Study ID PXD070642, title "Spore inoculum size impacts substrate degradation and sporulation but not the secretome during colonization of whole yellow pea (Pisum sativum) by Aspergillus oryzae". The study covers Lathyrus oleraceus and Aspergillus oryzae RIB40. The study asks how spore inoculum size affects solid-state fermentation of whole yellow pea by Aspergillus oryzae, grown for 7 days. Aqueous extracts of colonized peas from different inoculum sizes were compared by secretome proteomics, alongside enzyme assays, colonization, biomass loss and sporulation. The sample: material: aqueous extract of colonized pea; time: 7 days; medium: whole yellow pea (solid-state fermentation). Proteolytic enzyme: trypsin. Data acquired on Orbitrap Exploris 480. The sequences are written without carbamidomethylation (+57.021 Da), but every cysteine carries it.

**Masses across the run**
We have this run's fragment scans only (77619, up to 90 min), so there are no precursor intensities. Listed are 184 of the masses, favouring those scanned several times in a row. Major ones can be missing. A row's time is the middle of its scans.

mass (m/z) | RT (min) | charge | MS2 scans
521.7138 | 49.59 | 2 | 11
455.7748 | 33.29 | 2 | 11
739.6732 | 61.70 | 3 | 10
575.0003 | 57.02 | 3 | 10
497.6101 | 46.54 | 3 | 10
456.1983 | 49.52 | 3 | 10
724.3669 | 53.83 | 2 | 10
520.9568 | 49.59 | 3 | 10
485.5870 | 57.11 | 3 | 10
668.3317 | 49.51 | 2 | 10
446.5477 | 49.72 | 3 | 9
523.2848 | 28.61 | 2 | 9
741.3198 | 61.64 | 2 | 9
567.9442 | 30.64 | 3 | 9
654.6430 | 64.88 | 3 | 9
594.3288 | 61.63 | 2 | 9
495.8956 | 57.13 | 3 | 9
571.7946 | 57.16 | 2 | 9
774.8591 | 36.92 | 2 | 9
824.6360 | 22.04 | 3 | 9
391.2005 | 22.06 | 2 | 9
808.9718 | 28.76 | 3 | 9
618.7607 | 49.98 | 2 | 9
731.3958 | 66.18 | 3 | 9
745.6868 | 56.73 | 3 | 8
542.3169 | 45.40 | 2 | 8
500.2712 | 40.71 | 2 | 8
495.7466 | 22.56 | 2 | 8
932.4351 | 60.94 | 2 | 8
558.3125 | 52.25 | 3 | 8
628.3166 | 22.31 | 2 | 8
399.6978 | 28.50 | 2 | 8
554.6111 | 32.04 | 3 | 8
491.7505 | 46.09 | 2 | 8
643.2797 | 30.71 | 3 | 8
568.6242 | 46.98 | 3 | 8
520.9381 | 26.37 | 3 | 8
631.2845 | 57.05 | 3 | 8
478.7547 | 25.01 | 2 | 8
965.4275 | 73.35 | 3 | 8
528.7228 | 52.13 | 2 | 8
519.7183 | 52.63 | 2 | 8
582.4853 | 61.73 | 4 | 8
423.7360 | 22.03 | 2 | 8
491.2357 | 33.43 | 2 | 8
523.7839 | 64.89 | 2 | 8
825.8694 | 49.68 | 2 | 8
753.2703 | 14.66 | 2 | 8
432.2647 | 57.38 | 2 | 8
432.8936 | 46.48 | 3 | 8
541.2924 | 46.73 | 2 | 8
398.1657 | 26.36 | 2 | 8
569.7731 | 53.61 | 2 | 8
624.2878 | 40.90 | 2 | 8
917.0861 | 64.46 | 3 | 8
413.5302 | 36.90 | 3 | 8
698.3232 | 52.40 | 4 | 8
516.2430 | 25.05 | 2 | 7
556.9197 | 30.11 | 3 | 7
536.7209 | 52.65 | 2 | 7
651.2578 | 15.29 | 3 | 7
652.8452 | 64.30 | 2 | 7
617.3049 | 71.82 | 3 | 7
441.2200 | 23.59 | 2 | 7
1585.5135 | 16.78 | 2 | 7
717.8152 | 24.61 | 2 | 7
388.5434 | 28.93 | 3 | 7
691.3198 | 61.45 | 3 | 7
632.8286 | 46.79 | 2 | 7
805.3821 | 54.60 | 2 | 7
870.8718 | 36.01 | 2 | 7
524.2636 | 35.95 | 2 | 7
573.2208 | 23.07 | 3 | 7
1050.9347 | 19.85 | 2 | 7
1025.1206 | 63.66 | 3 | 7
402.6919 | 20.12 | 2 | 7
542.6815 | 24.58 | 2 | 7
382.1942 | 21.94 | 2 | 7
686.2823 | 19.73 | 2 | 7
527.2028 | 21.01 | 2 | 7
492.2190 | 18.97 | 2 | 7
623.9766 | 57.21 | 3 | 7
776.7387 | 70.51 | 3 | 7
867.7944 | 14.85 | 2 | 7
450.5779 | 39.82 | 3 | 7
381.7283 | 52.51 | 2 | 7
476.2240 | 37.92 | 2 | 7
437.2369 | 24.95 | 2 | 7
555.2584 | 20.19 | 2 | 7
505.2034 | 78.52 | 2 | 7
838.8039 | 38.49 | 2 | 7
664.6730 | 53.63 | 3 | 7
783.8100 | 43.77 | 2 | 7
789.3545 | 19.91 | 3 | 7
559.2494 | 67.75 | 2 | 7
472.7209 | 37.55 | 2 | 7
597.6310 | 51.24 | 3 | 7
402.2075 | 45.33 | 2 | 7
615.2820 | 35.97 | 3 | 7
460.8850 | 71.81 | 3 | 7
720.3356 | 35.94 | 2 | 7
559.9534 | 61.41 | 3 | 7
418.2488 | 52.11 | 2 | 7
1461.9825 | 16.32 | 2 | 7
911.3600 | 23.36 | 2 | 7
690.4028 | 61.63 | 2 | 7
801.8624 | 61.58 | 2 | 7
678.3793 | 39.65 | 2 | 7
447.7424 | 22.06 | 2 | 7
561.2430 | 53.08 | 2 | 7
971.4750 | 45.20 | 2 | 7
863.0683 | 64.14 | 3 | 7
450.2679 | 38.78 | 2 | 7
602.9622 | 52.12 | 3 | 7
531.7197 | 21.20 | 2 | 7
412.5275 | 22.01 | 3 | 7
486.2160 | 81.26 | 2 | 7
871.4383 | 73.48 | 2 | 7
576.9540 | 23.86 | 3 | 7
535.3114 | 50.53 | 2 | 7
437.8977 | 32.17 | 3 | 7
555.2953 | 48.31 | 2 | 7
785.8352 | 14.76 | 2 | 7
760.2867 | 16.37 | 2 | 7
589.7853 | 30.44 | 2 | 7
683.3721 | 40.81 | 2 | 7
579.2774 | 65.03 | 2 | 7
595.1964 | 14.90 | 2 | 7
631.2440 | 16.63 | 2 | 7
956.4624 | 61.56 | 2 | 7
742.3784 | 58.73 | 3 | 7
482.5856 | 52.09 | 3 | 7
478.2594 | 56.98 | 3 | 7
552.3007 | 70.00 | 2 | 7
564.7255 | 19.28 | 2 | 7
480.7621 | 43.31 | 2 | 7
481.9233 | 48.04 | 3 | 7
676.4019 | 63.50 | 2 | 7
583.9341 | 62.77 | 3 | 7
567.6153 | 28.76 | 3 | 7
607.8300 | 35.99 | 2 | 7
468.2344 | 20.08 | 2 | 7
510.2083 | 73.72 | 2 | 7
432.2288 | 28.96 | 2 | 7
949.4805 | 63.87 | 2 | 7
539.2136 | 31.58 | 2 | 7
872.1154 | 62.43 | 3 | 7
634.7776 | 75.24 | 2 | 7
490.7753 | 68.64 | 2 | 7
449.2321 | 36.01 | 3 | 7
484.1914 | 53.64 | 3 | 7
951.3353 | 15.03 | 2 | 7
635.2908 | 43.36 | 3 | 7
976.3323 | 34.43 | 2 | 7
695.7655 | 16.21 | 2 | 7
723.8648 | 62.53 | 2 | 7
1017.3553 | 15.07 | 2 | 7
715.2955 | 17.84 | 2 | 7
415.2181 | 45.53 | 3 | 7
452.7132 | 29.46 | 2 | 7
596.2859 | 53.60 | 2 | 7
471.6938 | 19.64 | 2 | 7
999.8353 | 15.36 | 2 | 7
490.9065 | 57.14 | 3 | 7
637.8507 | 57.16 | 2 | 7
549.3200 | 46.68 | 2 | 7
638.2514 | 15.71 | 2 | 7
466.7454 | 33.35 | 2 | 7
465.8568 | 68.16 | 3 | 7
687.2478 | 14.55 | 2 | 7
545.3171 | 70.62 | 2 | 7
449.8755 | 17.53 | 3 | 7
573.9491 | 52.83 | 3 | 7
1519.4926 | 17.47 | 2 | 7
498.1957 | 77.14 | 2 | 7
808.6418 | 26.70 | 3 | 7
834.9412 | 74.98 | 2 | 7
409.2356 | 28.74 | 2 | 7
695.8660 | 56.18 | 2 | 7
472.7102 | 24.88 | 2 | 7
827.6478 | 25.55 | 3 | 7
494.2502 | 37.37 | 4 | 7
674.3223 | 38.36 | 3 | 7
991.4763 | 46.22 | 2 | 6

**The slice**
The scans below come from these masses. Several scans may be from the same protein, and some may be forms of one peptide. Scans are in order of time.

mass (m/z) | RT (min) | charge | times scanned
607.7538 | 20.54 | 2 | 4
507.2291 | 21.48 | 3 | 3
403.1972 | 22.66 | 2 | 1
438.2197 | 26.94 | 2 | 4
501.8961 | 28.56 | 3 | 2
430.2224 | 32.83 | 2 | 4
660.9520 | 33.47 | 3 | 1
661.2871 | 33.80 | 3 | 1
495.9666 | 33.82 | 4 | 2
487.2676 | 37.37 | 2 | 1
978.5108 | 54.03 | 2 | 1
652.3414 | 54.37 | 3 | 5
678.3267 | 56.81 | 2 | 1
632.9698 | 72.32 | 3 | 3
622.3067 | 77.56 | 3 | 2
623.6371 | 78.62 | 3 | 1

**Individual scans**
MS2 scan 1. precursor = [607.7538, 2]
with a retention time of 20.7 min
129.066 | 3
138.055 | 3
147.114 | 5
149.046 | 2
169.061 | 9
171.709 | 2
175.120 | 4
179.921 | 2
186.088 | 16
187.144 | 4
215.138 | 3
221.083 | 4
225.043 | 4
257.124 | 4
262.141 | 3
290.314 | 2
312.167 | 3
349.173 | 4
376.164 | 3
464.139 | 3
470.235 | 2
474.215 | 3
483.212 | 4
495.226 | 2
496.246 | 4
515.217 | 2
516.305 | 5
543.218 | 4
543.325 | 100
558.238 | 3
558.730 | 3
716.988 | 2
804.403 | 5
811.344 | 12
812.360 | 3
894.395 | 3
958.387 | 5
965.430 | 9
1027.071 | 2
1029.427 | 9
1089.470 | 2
Sequences that fit:
* GQAM[+15.9949]GEEFSDK, high, 99%
Identified fragments: y1 +K at 147.114, y2 +D at 262.141, y3 +S at 349.173, y4 +F at 496.246, y7 +GEE at 811.344, y8 +M[+15.9949] at 958.387, y9 +A at 1029.427, y9(2+) at 515.217, b2 +GQ at 186.088, b3 +A at 257.124, y9-64 at 965.430, b2-17 at 169.061

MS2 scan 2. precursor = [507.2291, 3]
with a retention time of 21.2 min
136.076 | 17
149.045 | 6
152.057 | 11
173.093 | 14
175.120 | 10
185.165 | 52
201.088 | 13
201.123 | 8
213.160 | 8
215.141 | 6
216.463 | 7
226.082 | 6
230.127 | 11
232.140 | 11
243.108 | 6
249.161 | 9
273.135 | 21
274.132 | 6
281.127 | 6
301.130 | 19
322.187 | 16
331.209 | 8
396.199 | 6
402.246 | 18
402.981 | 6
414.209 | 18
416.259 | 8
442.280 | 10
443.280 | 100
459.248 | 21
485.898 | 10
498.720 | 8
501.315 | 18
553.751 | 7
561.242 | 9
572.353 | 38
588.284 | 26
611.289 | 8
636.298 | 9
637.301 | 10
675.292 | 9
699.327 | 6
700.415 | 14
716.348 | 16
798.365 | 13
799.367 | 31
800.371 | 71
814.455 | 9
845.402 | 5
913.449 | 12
Sequences that fit:
* HYIM[+15.9949]NEQEHFR, high, 99%
Identified fragments: y1 +R at 175.120, y2 +F at 322.187, y3 +H at 459.248, y3(2+) at 230.127, y4 +E at 588.284, y5 +Q at 716.348, y6 +E at 845.402, b2 +HY at 301.130, b3 +I at 414.209, b4 +M[+15.9949] at 561.242, b4(2+) at 281.127, b5 +N at 675.292, y5-17 at 699.327, b3-18 at 396.199, a2 at 273.135, p-64(3+) at 485.898, immonium Y at 136.076
Further peaks fit a co-eluting peptide: AENQAVAVGR [z=2] - b2 at 201.088, y2 at 232.140, y3 at 331.209, y4 at 402.246, y5 at 501.315, y6 at 572.353, y7 at 700.415, y8 at 814.455

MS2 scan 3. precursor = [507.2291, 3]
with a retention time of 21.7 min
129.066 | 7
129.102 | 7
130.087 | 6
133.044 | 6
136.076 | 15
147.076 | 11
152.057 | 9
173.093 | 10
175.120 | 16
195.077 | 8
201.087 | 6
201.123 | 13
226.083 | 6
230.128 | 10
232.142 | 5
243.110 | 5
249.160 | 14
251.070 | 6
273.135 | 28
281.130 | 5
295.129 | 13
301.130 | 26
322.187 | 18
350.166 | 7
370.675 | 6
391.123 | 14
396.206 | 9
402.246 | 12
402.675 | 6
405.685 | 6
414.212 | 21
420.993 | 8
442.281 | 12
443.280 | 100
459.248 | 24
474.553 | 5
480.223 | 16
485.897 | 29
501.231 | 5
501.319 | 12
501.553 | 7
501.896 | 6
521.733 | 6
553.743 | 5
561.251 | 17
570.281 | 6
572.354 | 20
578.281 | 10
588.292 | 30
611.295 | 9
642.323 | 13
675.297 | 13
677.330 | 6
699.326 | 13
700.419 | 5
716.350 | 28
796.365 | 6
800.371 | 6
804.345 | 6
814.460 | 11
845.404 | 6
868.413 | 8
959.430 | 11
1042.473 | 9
Same precursor as scan 2 and at about the same time. Recurring here: that scan's b5, y1, y2, y3, y3(2+), y4, y5 and y6.
Sequences that fit:
* HYIM[+15.9949]NEQEHFR, high, 99%
Identified fragments: y1 +R at 175.120, y2 +F at 322.187, y3 +H at 459.248, y3(2+) at 230.128, y4 +E at 588.292, y5 +Q at 716.350, y6 +E at 845.404, y7 +N at 959.430, y7(2+) at 480.223, y8(2+) +M[+15.9949] at 553.743, b2 +HY at 301.130, b3 +I at 414.212, b4 +M[+15.9949] at 561.251, b4(2+) at 281.130, b5 +N at 675.297, b6 +E at 804.345, b6(2+) at 402.675, y4-18 at 570.281, y5-17 at 699.326, y5-17(2+) at 350.166, y8-64 at 1042.473, b3-18 at 396.206, b5-64 at 611.295, a2 at 273.135, p-64(3+) at 485.897, p-18(3+) at 501.231, p-17(3+) at 501.553, immonium Y at 136.076

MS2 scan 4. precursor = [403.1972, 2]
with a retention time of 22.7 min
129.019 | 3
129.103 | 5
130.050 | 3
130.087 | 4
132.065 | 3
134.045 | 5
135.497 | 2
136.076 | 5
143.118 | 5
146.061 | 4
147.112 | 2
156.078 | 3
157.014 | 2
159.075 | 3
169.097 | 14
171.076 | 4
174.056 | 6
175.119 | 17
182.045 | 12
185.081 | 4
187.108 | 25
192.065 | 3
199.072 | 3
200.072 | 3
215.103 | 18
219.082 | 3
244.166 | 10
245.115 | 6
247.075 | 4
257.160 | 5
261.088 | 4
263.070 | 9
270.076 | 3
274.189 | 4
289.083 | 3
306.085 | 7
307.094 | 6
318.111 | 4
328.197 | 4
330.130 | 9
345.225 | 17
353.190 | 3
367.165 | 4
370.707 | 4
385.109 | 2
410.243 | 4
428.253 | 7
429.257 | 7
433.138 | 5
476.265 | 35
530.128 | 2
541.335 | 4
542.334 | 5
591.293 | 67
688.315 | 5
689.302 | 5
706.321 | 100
Sequences that fit:
* VDDMAVR, high, 99%
Identified fragments: y1 +R at 175.119, y2 +V at 274.189, y3 +A at 345.225, y4 +M at 476.265, y5 +D at 591.293, y6 +D at 706.321, b2 +VD at 215.103, b3 +D at 330.130, y2-17 at 257.160, y3-17 at 328.197, y6-18 at 688.315, a2 at 187.108, DM-28 internal at 219.082, DM internal at 247.075, DMA internal at 318.111, DDMA internal at 433.138

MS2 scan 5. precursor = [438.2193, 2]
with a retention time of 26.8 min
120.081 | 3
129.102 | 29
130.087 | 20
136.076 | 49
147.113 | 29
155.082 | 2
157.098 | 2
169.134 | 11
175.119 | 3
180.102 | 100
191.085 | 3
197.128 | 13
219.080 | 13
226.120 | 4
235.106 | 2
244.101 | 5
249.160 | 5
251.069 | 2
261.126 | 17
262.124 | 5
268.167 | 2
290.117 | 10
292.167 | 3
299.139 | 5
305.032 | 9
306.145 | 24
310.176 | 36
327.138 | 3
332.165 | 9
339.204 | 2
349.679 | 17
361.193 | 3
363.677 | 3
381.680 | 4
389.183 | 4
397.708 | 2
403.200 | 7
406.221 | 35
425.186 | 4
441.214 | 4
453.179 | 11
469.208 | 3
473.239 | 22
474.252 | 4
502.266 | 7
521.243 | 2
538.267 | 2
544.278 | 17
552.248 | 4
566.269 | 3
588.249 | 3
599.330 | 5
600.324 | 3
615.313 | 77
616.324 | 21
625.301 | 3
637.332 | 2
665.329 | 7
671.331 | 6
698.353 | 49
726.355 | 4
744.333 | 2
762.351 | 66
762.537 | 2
Sequences that fit:
* IM[+15.9949]AAYYK, high, 99%
Identified fragments: y1 +K at 147.113, y2 +Y at 310.176, y3 +Y at 473.239, y4 +A at 544.278, y5 +A at 615.313, y6 +M[+15.9949] at 762.351, y6(2+) at 381.680, b2 +IM[+15.9949] at 261.126, b3 +A at 332.165, b4 +A at 403.200, b5 +Y at 566.269, y1-18 at 129.102, y1-17 at 130.087, y2-18 at 292.167, y6-64 at 698.353, y6-64(2+) at 349.679, b2-64 at 197.128, b3-64 at 268.167, b4-64 at 339.204, b5-64 at 502.266, b6-64 at 665.329, a5 at 538.267, p-64(2+) at 406.221, M[+15.9949]A-28 internal at 191.085, M[+15.9949]A internal at 219.080, AY internal at 235.106, M[+15.9949]AA internal at 290.117, AAY internal at 306.145, M[+15.9949]AAY internal at 453.179, AAYY internal at 469.208, immonium Y at 136.076

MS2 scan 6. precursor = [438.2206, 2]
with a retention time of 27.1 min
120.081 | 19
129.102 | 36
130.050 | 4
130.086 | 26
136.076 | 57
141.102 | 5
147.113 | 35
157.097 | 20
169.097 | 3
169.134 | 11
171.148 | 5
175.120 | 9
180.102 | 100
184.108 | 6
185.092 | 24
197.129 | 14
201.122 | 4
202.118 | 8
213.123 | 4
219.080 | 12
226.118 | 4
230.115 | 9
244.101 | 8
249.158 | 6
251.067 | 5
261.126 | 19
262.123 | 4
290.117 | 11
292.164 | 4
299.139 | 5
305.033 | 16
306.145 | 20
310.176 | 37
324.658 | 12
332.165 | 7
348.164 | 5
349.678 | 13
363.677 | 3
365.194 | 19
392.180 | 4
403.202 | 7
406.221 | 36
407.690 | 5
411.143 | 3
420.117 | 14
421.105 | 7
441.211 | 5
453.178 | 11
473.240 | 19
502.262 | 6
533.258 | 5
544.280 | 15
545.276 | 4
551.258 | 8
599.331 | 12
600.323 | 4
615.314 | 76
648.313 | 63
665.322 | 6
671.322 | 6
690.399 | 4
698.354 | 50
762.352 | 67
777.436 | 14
Same precursor as scan 5 and at about the same time. The peaks in common include scan 5's b3, b4, y1, y2, y3, y4, y5 and y6.
Sequences that fit:
* IM[+15.9949]AAYYK, high, 99%
Identified fragments: y1 +K at 147.113, y2 +Y at 310.176, y3 +Y at 473.240, y4 +A at 544.280, y5 +A at 615.314, y6 +M[+15.9949] at 762.352, b2 +IM[+15.9949] at 261.126, b3 +A at 332.165, b4 +A at 403.202, y1-18 at 129.102, y1-17 at 130.086, y2-18 at 292.164, y6-64 at 698.354, b2-64 at 197.129, p-64(2+) at 406.221, M[+15.9949]AA internal at 290.117, AAY internal at 306.145, M[+15.9949]AAY internal at 453.178, immonium Y at 136.076

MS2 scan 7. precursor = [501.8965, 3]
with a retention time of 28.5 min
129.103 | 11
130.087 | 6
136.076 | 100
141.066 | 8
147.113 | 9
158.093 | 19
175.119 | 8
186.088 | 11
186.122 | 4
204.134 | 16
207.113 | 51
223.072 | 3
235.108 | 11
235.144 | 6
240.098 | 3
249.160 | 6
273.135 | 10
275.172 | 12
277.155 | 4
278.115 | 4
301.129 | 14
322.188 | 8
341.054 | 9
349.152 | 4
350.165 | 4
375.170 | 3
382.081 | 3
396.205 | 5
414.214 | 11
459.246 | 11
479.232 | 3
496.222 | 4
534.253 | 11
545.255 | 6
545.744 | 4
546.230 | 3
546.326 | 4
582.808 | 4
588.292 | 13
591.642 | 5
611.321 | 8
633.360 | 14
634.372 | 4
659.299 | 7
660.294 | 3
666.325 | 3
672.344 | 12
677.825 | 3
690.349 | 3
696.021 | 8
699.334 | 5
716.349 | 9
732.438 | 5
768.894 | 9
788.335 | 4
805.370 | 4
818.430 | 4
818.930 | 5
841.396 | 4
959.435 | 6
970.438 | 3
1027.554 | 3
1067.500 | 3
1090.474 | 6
Compared with scan 2, this peptide measures about 16.00 Da lighter. Shared peaks include scan 2's b2, b3, y1, y2, y3, y4 and y5. Moved by the same mass, divided by the ion's charge: that scan's b4 to 545.255, b4(2+) to 273.135, b5 to 659.299.
Sequences that fit:
* HYIMNEQEHFR, high, 99%
Identified fragments: y1 +R at 175.119, y2 +F at 322.188, y3 +H at 459.246, y4 +E at 588.292, y5 +Q at 716.349, y7 +NE at 959.435, y8 +M at 1090.474, y8(2+) at 545.744, b2 +HY at 301.129, b3 +I at 414.214, b4 +M at 545.255, b4(2+) at 273.135, b5 +N at 659.299, b6 +E at 788.335, y1-17 at 158.093, y5-17(2+) at 350.165, b3-18 at 396.205, p-17(3+) at 496.222, YI-28 internal at 249.160, YI internal at 277.155, immonium Y at 136.076
Further peaks fit a co-eluting peptide: AYNAAGGQHVDSIGHGTHVSGTIAGK [z=5] - y1 at 147.113, y2 at 204.134, b2 at 235.108, y3 at 275.172, b3 at 349.152, y6 at 546.326, y7 at 633.360, y11 at 1027.554

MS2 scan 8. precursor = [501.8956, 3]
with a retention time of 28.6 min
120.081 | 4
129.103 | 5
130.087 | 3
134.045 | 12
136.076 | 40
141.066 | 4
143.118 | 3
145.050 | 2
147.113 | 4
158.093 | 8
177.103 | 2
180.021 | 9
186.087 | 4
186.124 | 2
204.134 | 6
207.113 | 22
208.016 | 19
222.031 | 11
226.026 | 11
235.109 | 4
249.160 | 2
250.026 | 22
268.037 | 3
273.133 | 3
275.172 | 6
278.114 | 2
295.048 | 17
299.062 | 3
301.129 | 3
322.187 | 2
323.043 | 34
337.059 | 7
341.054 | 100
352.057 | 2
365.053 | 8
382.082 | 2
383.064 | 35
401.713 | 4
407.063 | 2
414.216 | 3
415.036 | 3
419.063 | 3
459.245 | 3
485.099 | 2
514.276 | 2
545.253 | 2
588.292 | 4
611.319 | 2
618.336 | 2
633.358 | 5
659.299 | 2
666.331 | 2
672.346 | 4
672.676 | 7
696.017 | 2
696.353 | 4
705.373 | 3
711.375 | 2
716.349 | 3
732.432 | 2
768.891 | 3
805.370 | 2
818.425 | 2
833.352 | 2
The same precursor as scan 7 and at about the same time. The peaks in common include scan 7's b3, b4, b4(2+), b5, y2, y3, y4 and y5.
Sequences that fit:
* HYIMNEQEHFR, high, 99%
Identified fragments: y2 +FR at 322.187, y3 +H at 459.245, y4 +E at 588.292, y5 +Q at 716.349, b2 +HY at 301.129, b3 +I at 414.216, b4 +M at 545.253, b4(2+) at 273.133, b5 +N at 659.299, y1-17 at 158.093, immonium F at 120.081, immonium Y at 136.076

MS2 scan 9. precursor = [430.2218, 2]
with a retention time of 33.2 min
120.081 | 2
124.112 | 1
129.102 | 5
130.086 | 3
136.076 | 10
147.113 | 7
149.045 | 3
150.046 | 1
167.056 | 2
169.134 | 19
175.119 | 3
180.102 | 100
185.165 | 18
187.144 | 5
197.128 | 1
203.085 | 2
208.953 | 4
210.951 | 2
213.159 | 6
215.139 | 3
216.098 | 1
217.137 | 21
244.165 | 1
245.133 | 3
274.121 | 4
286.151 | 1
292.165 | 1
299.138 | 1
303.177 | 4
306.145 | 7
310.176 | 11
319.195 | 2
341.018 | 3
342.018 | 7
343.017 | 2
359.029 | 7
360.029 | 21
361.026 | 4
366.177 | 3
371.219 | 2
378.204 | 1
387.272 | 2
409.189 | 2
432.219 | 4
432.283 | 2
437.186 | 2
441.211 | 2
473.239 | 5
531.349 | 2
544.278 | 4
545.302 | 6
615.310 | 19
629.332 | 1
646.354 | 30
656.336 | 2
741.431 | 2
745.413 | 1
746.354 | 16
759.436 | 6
Compared with scan 5, the neutral mass is about 16.00 Da lighter. Shared peaks include that scan's y1, y2, y3, y4 and y5. Shifted by that mass: scan 5's b2 to 245.133, y6 to 746.354.
Sequences that fit:
* IMAAYYK, high, 99%
Identified fragments: y1 +K at 147.113, y2 +Y at 310.176, y3 +Y at 473.239, y4 +A at 544.278, y5 +A at 615.310, y6 +M at 746.354, b2 +IM at 245.133, y1-18 at 129.102, y1-17 at 130.086, y2-18 at 292.165, a2 at 217.137, MAA internal at 274.121, AAY internal at 306.145, MAAY internal at 437.186, immonium Y at 136.076

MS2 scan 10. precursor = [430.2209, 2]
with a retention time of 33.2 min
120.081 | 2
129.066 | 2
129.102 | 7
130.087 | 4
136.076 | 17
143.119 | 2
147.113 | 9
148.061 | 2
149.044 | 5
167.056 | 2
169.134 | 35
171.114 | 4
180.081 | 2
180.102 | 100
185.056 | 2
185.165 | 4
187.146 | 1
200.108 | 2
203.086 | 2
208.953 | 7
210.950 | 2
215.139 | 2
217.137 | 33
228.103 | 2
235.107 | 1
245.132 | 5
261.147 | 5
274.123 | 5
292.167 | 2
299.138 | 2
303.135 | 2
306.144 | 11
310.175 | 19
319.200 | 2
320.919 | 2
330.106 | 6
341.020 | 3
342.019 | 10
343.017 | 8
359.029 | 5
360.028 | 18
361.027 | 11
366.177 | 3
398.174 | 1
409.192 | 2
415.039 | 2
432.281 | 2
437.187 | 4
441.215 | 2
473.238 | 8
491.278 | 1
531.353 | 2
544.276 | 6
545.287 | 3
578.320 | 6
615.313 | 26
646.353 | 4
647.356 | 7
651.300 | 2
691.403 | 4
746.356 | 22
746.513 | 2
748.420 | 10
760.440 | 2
Same precursor as scan 9 and at about the same time. The peaks in common include scan 9's b2, y1, y2, y3, y4, y5 and y6.
Sequences that fit:
* IMAAYYK, high, 99%
Identified fragments: y1 +K at 147.113, y2 +Y at 310.175, y3 +Y at 473.238, y4 +A at 544.276, y5 +A at 615.313, y6 +M at 746.356, b2 +IM at 245.132, y1-18 at 129.102, y1-17 at 130.087, y2-18 at 292.167, a2 at 217.137, MAA internal at 274.123, AAY internal at 306.144, MAAY internal at 437.187, immonium Y at 136.076

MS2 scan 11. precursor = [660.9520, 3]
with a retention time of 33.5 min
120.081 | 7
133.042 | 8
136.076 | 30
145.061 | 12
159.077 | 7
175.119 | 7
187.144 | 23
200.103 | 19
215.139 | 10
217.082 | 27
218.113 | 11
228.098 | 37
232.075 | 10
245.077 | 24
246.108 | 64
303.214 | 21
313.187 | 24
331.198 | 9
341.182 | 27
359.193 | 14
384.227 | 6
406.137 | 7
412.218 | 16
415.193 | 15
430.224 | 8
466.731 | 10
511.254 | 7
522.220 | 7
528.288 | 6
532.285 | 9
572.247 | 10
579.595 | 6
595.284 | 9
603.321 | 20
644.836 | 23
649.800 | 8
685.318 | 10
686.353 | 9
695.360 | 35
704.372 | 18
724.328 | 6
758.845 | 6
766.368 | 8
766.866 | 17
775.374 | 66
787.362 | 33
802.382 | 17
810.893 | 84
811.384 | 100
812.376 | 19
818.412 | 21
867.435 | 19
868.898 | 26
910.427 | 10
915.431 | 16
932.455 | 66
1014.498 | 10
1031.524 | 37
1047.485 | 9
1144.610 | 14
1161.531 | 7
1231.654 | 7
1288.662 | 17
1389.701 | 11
Sequences that fit:
* DEYGFAHNHVSEGAYER, high, 99%
Identified fragments: y1 +R at 175.119, y5 at 595.284, y6 +E at 724.328, y8 +VS at 910.427, y9 +H at 1047.485, y10 +N at 1161.531, y11(2+) +H at 649.800, y12(2+) +A at 685.318, y13(2+) +F at 758.845, y14(2+) +G at 787.362, y15(2+) +Y at 868.898, y15(3+) at 579.595, b2 +DE at 245.077, a2 at 217.082, immonium F at 120.081, immonium Y at 136.076

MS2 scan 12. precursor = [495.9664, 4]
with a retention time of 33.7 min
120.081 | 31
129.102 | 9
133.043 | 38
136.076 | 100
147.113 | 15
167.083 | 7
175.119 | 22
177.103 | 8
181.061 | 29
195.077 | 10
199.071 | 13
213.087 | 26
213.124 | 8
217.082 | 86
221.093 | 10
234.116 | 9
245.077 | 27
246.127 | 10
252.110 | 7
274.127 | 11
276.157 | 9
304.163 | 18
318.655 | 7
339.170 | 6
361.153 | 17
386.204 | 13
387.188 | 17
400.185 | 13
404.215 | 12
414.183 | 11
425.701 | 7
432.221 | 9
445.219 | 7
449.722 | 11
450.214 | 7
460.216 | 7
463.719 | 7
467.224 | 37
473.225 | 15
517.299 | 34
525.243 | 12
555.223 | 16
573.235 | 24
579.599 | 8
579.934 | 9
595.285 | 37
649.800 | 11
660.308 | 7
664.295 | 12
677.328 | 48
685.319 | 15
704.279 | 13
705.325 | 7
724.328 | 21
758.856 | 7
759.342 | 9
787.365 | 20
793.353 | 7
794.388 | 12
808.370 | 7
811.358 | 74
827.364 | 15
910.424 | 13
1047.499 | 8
Same neutral mass as scan 11, at another charge and at about the same time. Shared peaks include that scan's y6, y8, y9, y11(2+), y12(2+), y13(2+), y14(2+) and y15(3+).
Sequences that fit:
* DEYGFAHNHVSEGAYER, high, 99%
Identified fragments: y1 +R at 175.119, y2 +E at 304.163, y3 +Y at 467.224, y3(2+) at 234.116, y5 +GA at 595.285, y6 +E at 724.328, y7 +S at 811.358, y8 +V at 910.424, y9 +H at 1047.499, y11(2+) +HN at 649.800, y12(2+) +A at 685.319, y13(2+) +F at 758.856, y14(2+) +G at 787.365, y14(3+) at 525.243, y15(3+) +Y at 579.599, b2 +DE at 245.077, y7-18 at 793.353, a2 at 217.082, YG internal at 221.093, HN internal at 252.110, immonium F at 120.081, immonium Y at 136.076, y15(3+) iso1 at 579.934

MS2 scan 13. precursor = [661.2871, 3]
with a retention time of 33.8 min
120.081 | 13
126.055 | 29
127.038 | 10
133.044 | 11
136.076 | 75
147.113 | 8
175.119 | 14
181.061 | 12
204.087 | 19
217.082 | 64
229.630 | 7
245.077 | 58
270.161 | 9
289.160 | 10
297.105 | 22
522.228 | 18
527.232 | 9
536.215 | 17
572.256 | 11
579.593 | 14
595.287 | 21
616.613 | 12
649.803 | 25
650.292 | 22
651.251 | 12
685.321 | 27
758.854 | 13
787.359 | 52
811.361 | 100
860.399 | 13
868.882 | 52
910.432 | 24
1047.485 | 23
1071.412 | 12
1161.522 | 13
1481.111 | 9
Sequences that fit:
* DEYGFAHNHVSEGAYER picked at isotope +1, high, 99%
Identified fragments: y1 +R at 175.119, y5 at 595.287, y7 +SE at 811.361, y8 +V at 910.432, y9 +H at 1047.485, y10 +N at 1161.522, y11(2+) +H at 649.803, y12(2+) +A at 685.321, y13(2+) +F at 758.854, y14(2+) +G at 787.359, y15(2+) +Y at 868.882, b2 +DE at 245.077, b9 at 1071.412, b9(2+) at 536.215, y10-18(2+) at 572.256, a2 at 217.082, immonium F at 120.081, immonium Y at 136.076

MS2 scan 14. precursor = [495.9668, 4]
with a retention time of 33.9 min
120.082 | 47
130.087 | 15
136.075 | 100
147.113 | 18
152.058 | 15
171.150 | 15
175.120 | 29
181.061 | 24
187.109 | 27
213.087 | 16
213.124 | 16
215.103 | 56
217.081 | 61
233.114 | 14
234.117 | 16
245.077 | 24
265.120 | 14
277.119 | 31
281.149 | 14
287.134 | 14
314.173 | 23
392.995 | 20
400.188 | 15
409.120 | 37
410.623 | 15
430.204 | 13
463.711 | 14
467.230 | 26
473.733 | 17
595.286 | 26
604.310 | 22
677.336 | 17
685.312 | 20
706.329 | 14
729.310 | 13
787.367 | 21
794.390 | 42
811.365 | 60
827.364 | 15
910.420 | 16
Same precursor as scan 12 and at about the same time. Recurring here: that scan's y1, y3, y3(2+), y5, y7, y8, y12(2+) and y14(2+).
Sequences that fit:
* DEYGFAHNHVSEGAYER, high, 99%
Identified fragments: y1 +R at 175.120, y3 +YE at 467.230, y3(2+) at 234.117, y5 +GA at 595.286, y7 +SE at 811.365, y8 +V at 910.420, y12(2+) at 685.312, y14(2+) +GF at 787.367, b2 +DE at 245.077, y2-17 at 287.134, y6-18 at 706.329, a2 at 217.081, VS internal at 187.109, immonium F at 120.082, immonium Y at 136.075

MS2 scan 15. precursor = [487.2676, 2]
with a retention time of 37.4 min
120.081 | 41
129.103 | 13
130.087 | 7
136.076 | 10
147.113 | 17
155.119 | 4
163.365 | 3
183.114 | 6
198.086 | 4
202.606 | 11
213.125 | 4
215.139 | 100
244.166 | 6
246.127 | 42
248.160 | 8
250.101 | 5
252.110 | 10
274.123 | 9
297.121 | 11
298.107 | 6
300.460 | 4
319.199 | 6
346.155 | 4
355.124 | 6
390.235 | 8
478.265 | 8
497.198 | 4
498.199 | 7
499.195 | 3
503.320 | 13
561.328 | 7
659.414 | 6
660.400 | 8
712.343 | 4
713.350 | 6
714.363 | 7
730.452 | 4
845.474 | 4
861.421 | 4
Sequences that fit:
* QDAGVIATAK, high, 99%
Identified fragments: y1 +K at 147.113, y3 +TA at 319.199, y4 +A at 390.235, y5 +I at 503.320, y7 +GV at 659.414, y8 +A at 730.452, y9 +D at 845.474, y1-18 at 129.103, y1-17 at 130.087, b3-18 at 297.121, b3-17 at 298.107, b4-17 at 355.124, p-18(2+) at 478.265

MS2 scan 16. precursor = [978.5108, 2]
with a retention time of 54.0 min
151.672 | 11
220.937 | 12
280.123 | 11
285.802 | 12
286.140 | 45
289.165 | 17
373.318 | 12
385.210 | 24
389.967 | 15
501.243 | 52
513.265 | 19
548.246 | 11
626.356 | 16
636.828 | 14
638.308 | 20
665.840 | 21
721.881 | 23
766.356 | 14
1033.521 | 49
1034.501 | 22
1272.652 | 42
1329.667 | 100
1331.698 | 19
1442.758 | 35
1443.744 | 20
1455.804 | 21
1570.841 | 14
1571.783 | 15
Sequences that fit:
* GIDVQLGPAAGPLGAHPDGGR picked at isotope +1, high, 99%
Identified fragments: y3 +GGR at 289.165, y5 +PD at 501.243, y6 +H at 638.308, y8 +GA at 766.356, y11 +GPL at 1033.521, y14 +PAA at 1272.652, y14(2+) at 636.828, y15 +G at 1329.667, y16 +L at 1442.758, y16(2+) at 721.881, b3 +GID at 286.140, b4 +V at 385.210, b5 +Q at 513.265, b6 +L at 626.356

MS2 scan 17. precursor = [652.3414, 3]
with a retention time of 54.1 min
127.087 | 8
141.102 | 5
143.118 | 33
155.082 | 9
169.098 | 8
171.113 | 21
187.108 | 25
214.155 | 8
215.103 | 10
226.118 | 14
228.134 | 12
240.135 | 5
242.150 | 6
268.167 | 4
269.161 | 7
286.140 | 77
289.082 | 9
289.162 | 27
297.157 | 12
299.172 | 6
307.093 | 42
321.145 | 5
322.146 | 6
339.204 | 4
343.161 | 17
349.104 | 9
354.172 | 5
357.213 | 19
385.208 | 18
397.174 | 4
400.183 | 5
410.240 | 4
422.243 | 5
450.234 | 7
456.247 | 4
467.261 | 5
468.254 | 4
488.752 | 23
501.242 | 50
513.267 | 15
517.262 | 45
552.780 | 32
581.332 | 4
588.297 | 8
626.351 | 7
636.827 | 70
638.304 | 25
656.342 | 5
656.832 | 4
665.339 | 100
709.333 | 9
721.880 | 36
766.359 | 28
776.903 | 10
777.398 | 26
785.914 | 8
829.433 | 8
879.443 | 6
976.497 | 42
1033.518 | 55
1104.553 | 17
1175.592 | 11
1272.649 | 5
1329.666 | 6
Sequences that fit:
* GIDVQLGPAAGPLGAHPDGGR, high, 99%
Identified fragments: y3 +GGR at 289.162, y5 +PD at 501.242, y6 +H at 638.304, y7 +A at 709.333, y8 +G at 766.359, y9 +L at 879.443, y10 +P at 976.497, y10(2+) at 488.752, y11 +G at 1033.518, y11(2+) at 517.262, y12 +A at 1104.553, y12(2+) at 552.780, y13 +A at 1175.592, y13(2+) at 588.297, y14 +P at 1272.649, y14(2+) at 636.827, y15 +G at 1329.666, y15(2+) at 665.339, y16(2+) +L at 721.880, y17(2+) +Q at 785.914, b2 +GI at 171.113, b3 +D at 286.140, b4 +V at 385.208, b5 +Q at 513.267, b6 +L at 626.351, y17-18(2+) at 776.903, y17-17(2+) at 777.398, a2 at 143.118, a4 at 357.213, GP-28 internal at 127.087, PA-28 internal at 141.102, GP internal at 155.082, PA internal at 169.098, DV-28 internal at 187.108, QL-28 internal at 214.155, DV internal at 215.103, GPA internal at 226.118, VQ internal at 228.134, PAA internal at 240.135, QL internal at 242.150, LGP internal at 268.167, GPAA internal at 297.157, QLG internal at 299.172, LGPA internal at 339.204, DVQ internal at 343.161, IDVQ internal at 456.247

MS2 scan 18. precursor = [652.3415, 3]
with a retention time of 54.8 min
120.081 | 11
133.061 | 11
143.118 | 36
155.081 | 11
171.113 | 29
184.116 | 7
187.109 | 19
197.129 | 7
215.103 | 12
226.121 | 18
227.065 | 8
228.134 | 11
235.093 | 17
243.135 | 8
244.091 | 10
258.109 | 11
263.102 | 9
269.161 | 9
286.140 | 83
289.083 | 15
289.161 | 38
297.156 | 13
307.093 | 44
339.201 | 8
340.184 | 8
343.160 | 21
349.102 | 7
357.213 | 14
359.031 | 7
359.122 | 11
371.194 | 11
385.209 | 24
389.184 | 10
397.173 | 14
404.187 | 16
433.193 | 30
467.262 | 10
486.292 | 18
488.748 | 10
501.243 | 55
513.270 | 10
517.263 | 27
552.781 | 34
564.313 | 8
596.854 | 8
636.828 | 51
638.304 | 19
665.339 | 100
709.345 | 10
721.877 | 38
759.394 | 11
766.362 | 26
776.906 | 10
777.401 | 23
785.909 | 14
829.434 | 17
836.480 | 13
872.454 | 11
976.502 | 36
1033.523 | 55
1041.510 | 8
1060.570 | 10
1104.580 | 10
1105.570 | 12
The same precursor as scan 17. Recurring here: scan 17's y10(2+), y11, y11(2+), y12(2+), y14(2+), y15(2+), y16(2+) and y17(2+).
Sequences that fit:
* GIDVQLGPAAGPLGAHPDGGR, high, 99%
Identified fragments: y3 +GGR at 289.161, y4 +D at 404.187, y5 +P at 501.243, y6 +H at 638.304, y7 +A at 709.345, y8 +G at 766.362, y10 +PL at 976.502, y10(2+) at 488.748, y11 +G at 1033.523, y11(2+) at 517.263, y12(2+) +A at 552.781, y14(2+) +PA at 636.828, y15(2+) +G at 665.339, y16(2+) +L at 721.877, y17(2+) +Q at 785.909, b2 +GI at 171.113, b3 +D at 286.140, b4 +V at 385.209, b5 +Q at 513.270, y17-18(2+) at 776.906, y17-17(2+) at 777.401, a2 at 143.118, a4 at 357.213, GP internal at 155.081, DV-28 internal at 187.109, DV internal at 215.103, GPA internal at 226.121, VQ internal at 228.134, GPAA internal at 297.156, LGPA internal at 339.201, DVQ internal at 343.160

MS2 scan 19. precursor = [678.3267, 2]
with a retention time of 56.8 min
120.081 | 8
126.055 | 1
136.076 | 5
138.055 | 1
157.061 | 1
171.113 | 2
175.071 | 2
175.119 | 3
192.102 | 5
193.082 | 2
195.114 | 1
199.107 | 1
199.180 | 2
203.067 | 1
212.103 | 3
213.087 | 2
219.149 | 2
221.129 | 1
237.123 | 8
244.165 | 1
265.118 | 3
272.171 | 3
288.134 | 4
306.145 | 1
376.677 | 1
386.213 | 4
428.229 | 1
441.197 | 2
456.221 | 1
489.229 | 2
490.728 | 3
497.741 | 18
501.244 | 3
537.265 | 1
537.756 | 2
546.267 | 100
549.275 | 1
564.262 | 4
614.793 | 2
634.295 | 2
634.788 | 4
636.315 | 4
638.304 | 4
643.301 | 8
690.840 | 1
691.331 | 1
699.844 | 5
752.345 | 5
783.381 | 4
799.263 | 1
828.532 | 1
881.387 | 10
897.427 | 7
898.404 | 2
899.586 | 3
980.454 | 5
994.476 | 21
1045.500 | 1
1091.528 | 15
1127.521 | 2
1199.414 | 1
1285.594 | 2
Sequences that fit:
* YTPPNFSSWTR, fairly high, 90%
Identified fragments: y1 +R at 175.119, y4 +SWT at 549.275, y5 +S at 636.315, y6 +F at 783.381, y7 +N at 897.427, y8 +P at 994.476, y8(2+) at 497.741, y9 +P at 1091.528, y9(2+) at 546.267, b2 +YT at 265.118, y8-17(2+) at 489.229, y9-18(2+) at 537.265, y9-17(2+) at 537.756, a2 at 237.123, SS-18 internal at 157.061, TP-28 internal at 171.113, SS internal at 175.071, PP internal at 195.114, TP internal at 199.107, PN internal at 212.103, WT internal at 288.134, immonium F at 120.081, immonium Y at 136.076

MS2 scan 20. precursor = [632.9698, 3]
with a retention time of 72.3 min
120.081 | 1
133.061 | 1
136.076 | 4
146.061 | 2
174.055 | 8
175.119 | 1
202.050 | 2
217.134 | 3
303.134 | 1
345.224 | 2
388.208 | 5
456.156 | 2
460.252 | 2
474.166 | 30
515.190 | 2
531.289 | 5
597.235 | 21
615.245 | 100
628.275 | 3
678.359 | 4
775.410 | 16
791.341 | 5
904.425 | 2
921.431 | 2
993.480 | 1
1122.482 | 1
Sequences that fit:
* TM[+15.9949]HELYLW[+31.9898]PFADAVR, fairly high, 85%
Identified fragments: y1 +R at 175.119, y3 +AV at 345.224, y4 +D at 460.252, y5 +A at 531.289, y6 +F at 678.359, y7 +P at 775.410, y7(2+) at 388.208, y8 +W[+31.9898] at 993.480, b4 at 515.190, b5 +L at 628.275, b6 +Y at 791.341, b7 +L at 904.425, immonium F at 120.081, immonium Y at 136.076

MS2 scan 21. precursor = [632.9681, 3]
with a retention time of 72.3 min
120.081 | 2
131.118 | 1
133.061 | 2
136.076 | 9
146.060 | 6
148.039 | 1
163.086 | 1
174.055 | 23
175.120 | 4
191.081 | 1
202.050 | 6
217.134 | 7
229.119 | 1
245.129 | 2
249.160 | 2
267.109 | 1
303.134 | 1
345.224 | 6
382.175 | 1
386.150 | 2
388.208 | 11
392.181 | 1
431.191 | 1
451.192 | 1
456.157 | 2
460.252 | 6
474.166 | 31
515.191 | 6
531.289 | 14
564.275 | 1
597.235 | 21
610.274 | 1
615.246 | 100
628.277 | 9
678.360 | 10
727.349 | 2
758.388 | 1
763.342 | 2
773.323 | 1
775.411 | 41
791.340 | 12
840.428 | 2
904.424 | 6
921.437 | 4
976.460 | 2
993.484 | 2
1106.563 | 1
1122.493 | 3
Same precursor as scan 20 and at about the same time. Recurring here: that scan's y1, y3, y4, y5, y6, y7, y7(2+) and y8.
Sequences that fit:
* TM[+15.9949]HELYLW[+31.9898]PFADAVR, fairly high, 85%
Identified fragments: y1 +R at 175.120, y3 +AV at 345.224, y4 +D at 460.252, y5 +A at 531.289, y6 +F at 678.360, y7 +P at 775.411, y7(2+) at 388.208, y8 +W[+31.9898] at 993.484, y9 +L at 1106.563, b3 +TM[+15.9949]H at 386.150, b4 +E at 515.191, b5 +L at 628.277, b6 +Y at 791.340, b7 +L at 904.424, b8 +W[+31.9898] at 1122.493, b9(2+) +P at 610.274, y7-17 at 758.388, y8-17 at 976.460, b4-64 at 451.192, b5-64 at 564.275, b6-18 at 773.323, b7-64 at 840.428, a6 at 763.342, PF-28 internal at 217.134, PF internal at 245.129, HE internal at 267.109, PFAD internal at 431.191, immonium F at 120.081, immonium Y at 136.076

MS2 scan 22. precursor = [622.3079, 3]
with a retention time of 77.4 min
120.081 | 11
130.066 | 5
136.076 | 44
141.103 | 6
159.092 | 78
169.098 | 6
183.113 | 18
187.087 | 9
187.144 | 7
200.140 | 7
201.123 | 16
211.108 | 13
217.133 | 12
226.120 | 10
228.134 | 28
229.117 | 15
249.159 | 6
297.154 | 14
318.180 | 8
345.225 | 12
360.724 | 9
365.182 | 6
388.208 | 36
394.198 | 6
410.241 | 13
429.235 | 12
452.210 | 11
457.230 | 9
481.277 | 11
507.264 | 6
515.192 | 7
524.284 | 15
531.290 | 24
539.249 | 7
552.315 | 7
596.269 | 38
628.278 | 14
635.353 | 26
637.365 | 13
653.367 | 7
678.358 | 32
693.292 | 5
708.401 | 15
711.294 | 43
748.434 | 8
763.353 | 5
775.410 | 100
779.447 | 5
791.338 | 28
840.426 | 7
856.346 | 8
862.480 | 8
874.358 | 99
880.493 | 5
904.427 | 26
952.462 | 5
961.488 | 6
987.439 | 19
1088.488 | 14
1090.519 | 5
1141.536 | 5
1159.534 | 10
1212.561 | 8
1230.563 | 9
Compared with scan 21, this peptide measures about 31.98 Da lighter. The peaks in common include that scan's b5, b6, b7, y3, y5, y6, y7 and y7(2+). Moved by the same mass: scan 21's y8 to 961.488.
Sequences that fit:
* TM[+15.9949]HELYLWPFADAVR, high, 99%
Identified fragments: y3 +AVR at 345.225, y5 +AD at 531.290, y6 +F at 678.358, y7 +P at 775.410, y7(2+) at 388.208, y8 +W at 961.488, b4 at 515.192, b5 +L at 628.278, b6 +Y at 791.338, b7 +L at 904.427, b7-64 at 840.426, immonium F at 120.081, immonium Y at 136.076, immonium W at 159.092

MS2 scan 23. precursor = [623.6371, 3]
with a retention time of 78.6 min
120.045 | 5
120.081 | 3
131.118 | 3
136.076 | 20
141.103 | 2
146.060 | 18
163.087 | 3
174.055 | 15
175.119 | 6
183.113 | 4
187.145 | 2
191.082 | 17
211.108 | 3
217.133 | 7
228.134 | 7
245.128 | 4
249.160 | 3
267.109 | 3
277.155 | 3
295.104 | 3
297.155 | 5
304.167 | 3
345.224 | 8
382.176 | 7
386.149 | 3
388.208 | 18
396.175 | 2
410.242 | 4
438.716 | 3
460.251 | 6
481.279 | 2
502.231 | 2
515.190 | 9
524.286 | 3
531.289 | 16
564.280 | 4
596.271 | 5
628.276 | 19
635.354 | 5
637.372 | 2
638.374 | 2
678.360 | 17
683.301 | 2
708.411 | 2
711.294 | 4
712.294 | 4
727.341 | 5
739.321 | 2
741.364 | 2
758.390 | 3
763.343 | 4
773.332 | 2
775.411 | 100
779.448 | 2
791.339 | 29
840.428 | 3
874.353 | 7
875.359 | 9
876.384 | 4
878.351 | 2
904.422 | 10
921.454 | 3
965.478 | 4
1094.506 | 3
Relative to scan 22, this peptide measures about 3.99 Da heavier. Shared peaks include scan 22's b5, b6, b7, y3, y5, y6, y7 and y7(2+). Shifted by that mass: scan 22's y8 to 965.478.
Sequences that fit:
* TM[+15.9949]HELYLW[+3.9949]PFADAVR, fairly high, 85%
Identified fragments: y1 +R at 175.119, y3 +AV at 345.224, y4 +D at 460.251, y5 +A at 531.289, y6 +F at 678.360, y7 +P at 775.411, y7(2+) at 388.208, y8 +W[+3.9949] at 965.478, b3 +TM[+15.9949]H at 386.149, b4 +E at 515.190, b5 +L at 628.276, b6 +Y at 791.339, b6(2+) at 396.175, b7 +L at 904.422, b8 +W[+3.9949] at 1094.506, y7-17 at 758.390, b5-64 at 564.280, b6-64 at 727.341, b6-18 at 773.332, b7-64 at 840.428, a6 at 763.343, PF-28 internal at 217.133, PF internal at 245.128, LY-28 internal at 249.160, HE internal at 267.109, LY internal at 277.155, LW[+3.9949] internal at 304.167, PFADA internal at 502.231, immonium F at 120.081, immonium Y at 136.076

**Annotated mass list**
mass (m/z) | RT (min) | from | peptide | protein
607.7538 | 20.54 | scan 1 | GQAM[+15.9949]GEEFSDK | bglA
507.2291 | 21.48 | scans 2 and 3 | HYIM[+15.9949]NEQEHFR | bglA
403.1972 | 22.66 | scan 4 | VDDMAVR | bglA
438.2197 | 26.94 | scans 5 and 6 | IM[+15.9949]AAYYK | bglA
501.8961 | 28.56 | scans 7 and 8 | HYIMNEQEHFR | bglA
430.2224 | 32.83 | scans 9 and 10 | IMAAYYK | bglA
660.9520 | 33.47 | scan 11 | DEYGFAHNHVSEGAYER | bglA
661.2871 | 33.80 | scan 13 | DEYGFAHNHVSEGAYER picked at isotope +1 | bglA
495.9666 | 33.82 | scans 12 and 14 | DEYGFAHNHVSEGAYER | bglA
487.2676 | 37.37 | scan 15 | QDAGVIATAK | bglA
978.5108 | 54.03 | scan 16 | GIDVQLGPAAGPLGAHPDGGR picked at isotope +1 | bglA
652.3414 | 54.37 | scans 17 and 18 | GIDVQLGPAAGPLGAHPDGGR | bglA
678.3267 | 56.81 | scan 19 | YTPPNFSSWTR | bglA
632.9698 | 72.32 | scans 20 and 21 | TM[+15.9949]HELYLW[+31.9898]PFADAVR | bglA
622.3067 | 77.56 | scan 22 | TM[+15.9949]HELYLWPFADAVR | bglA
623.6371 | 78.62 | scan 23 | TM[+15.9949]HELYLW[+3.9949]PFADAVR | bglA

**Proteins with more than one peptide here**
- Scans 1, 2, 3, 4, 5, 6, 7, 8, 9, 10, 11, 12, 13, 14, 15, 16, 17, 18, 19, 20, 21, 22 and 23: 9 peptides of Probable beta-glucosidase A (bglA, Q2UUD6). These scans cover residues 126-157, 181-201, 225-239, 331-344 and 351-378 of its 861 residues.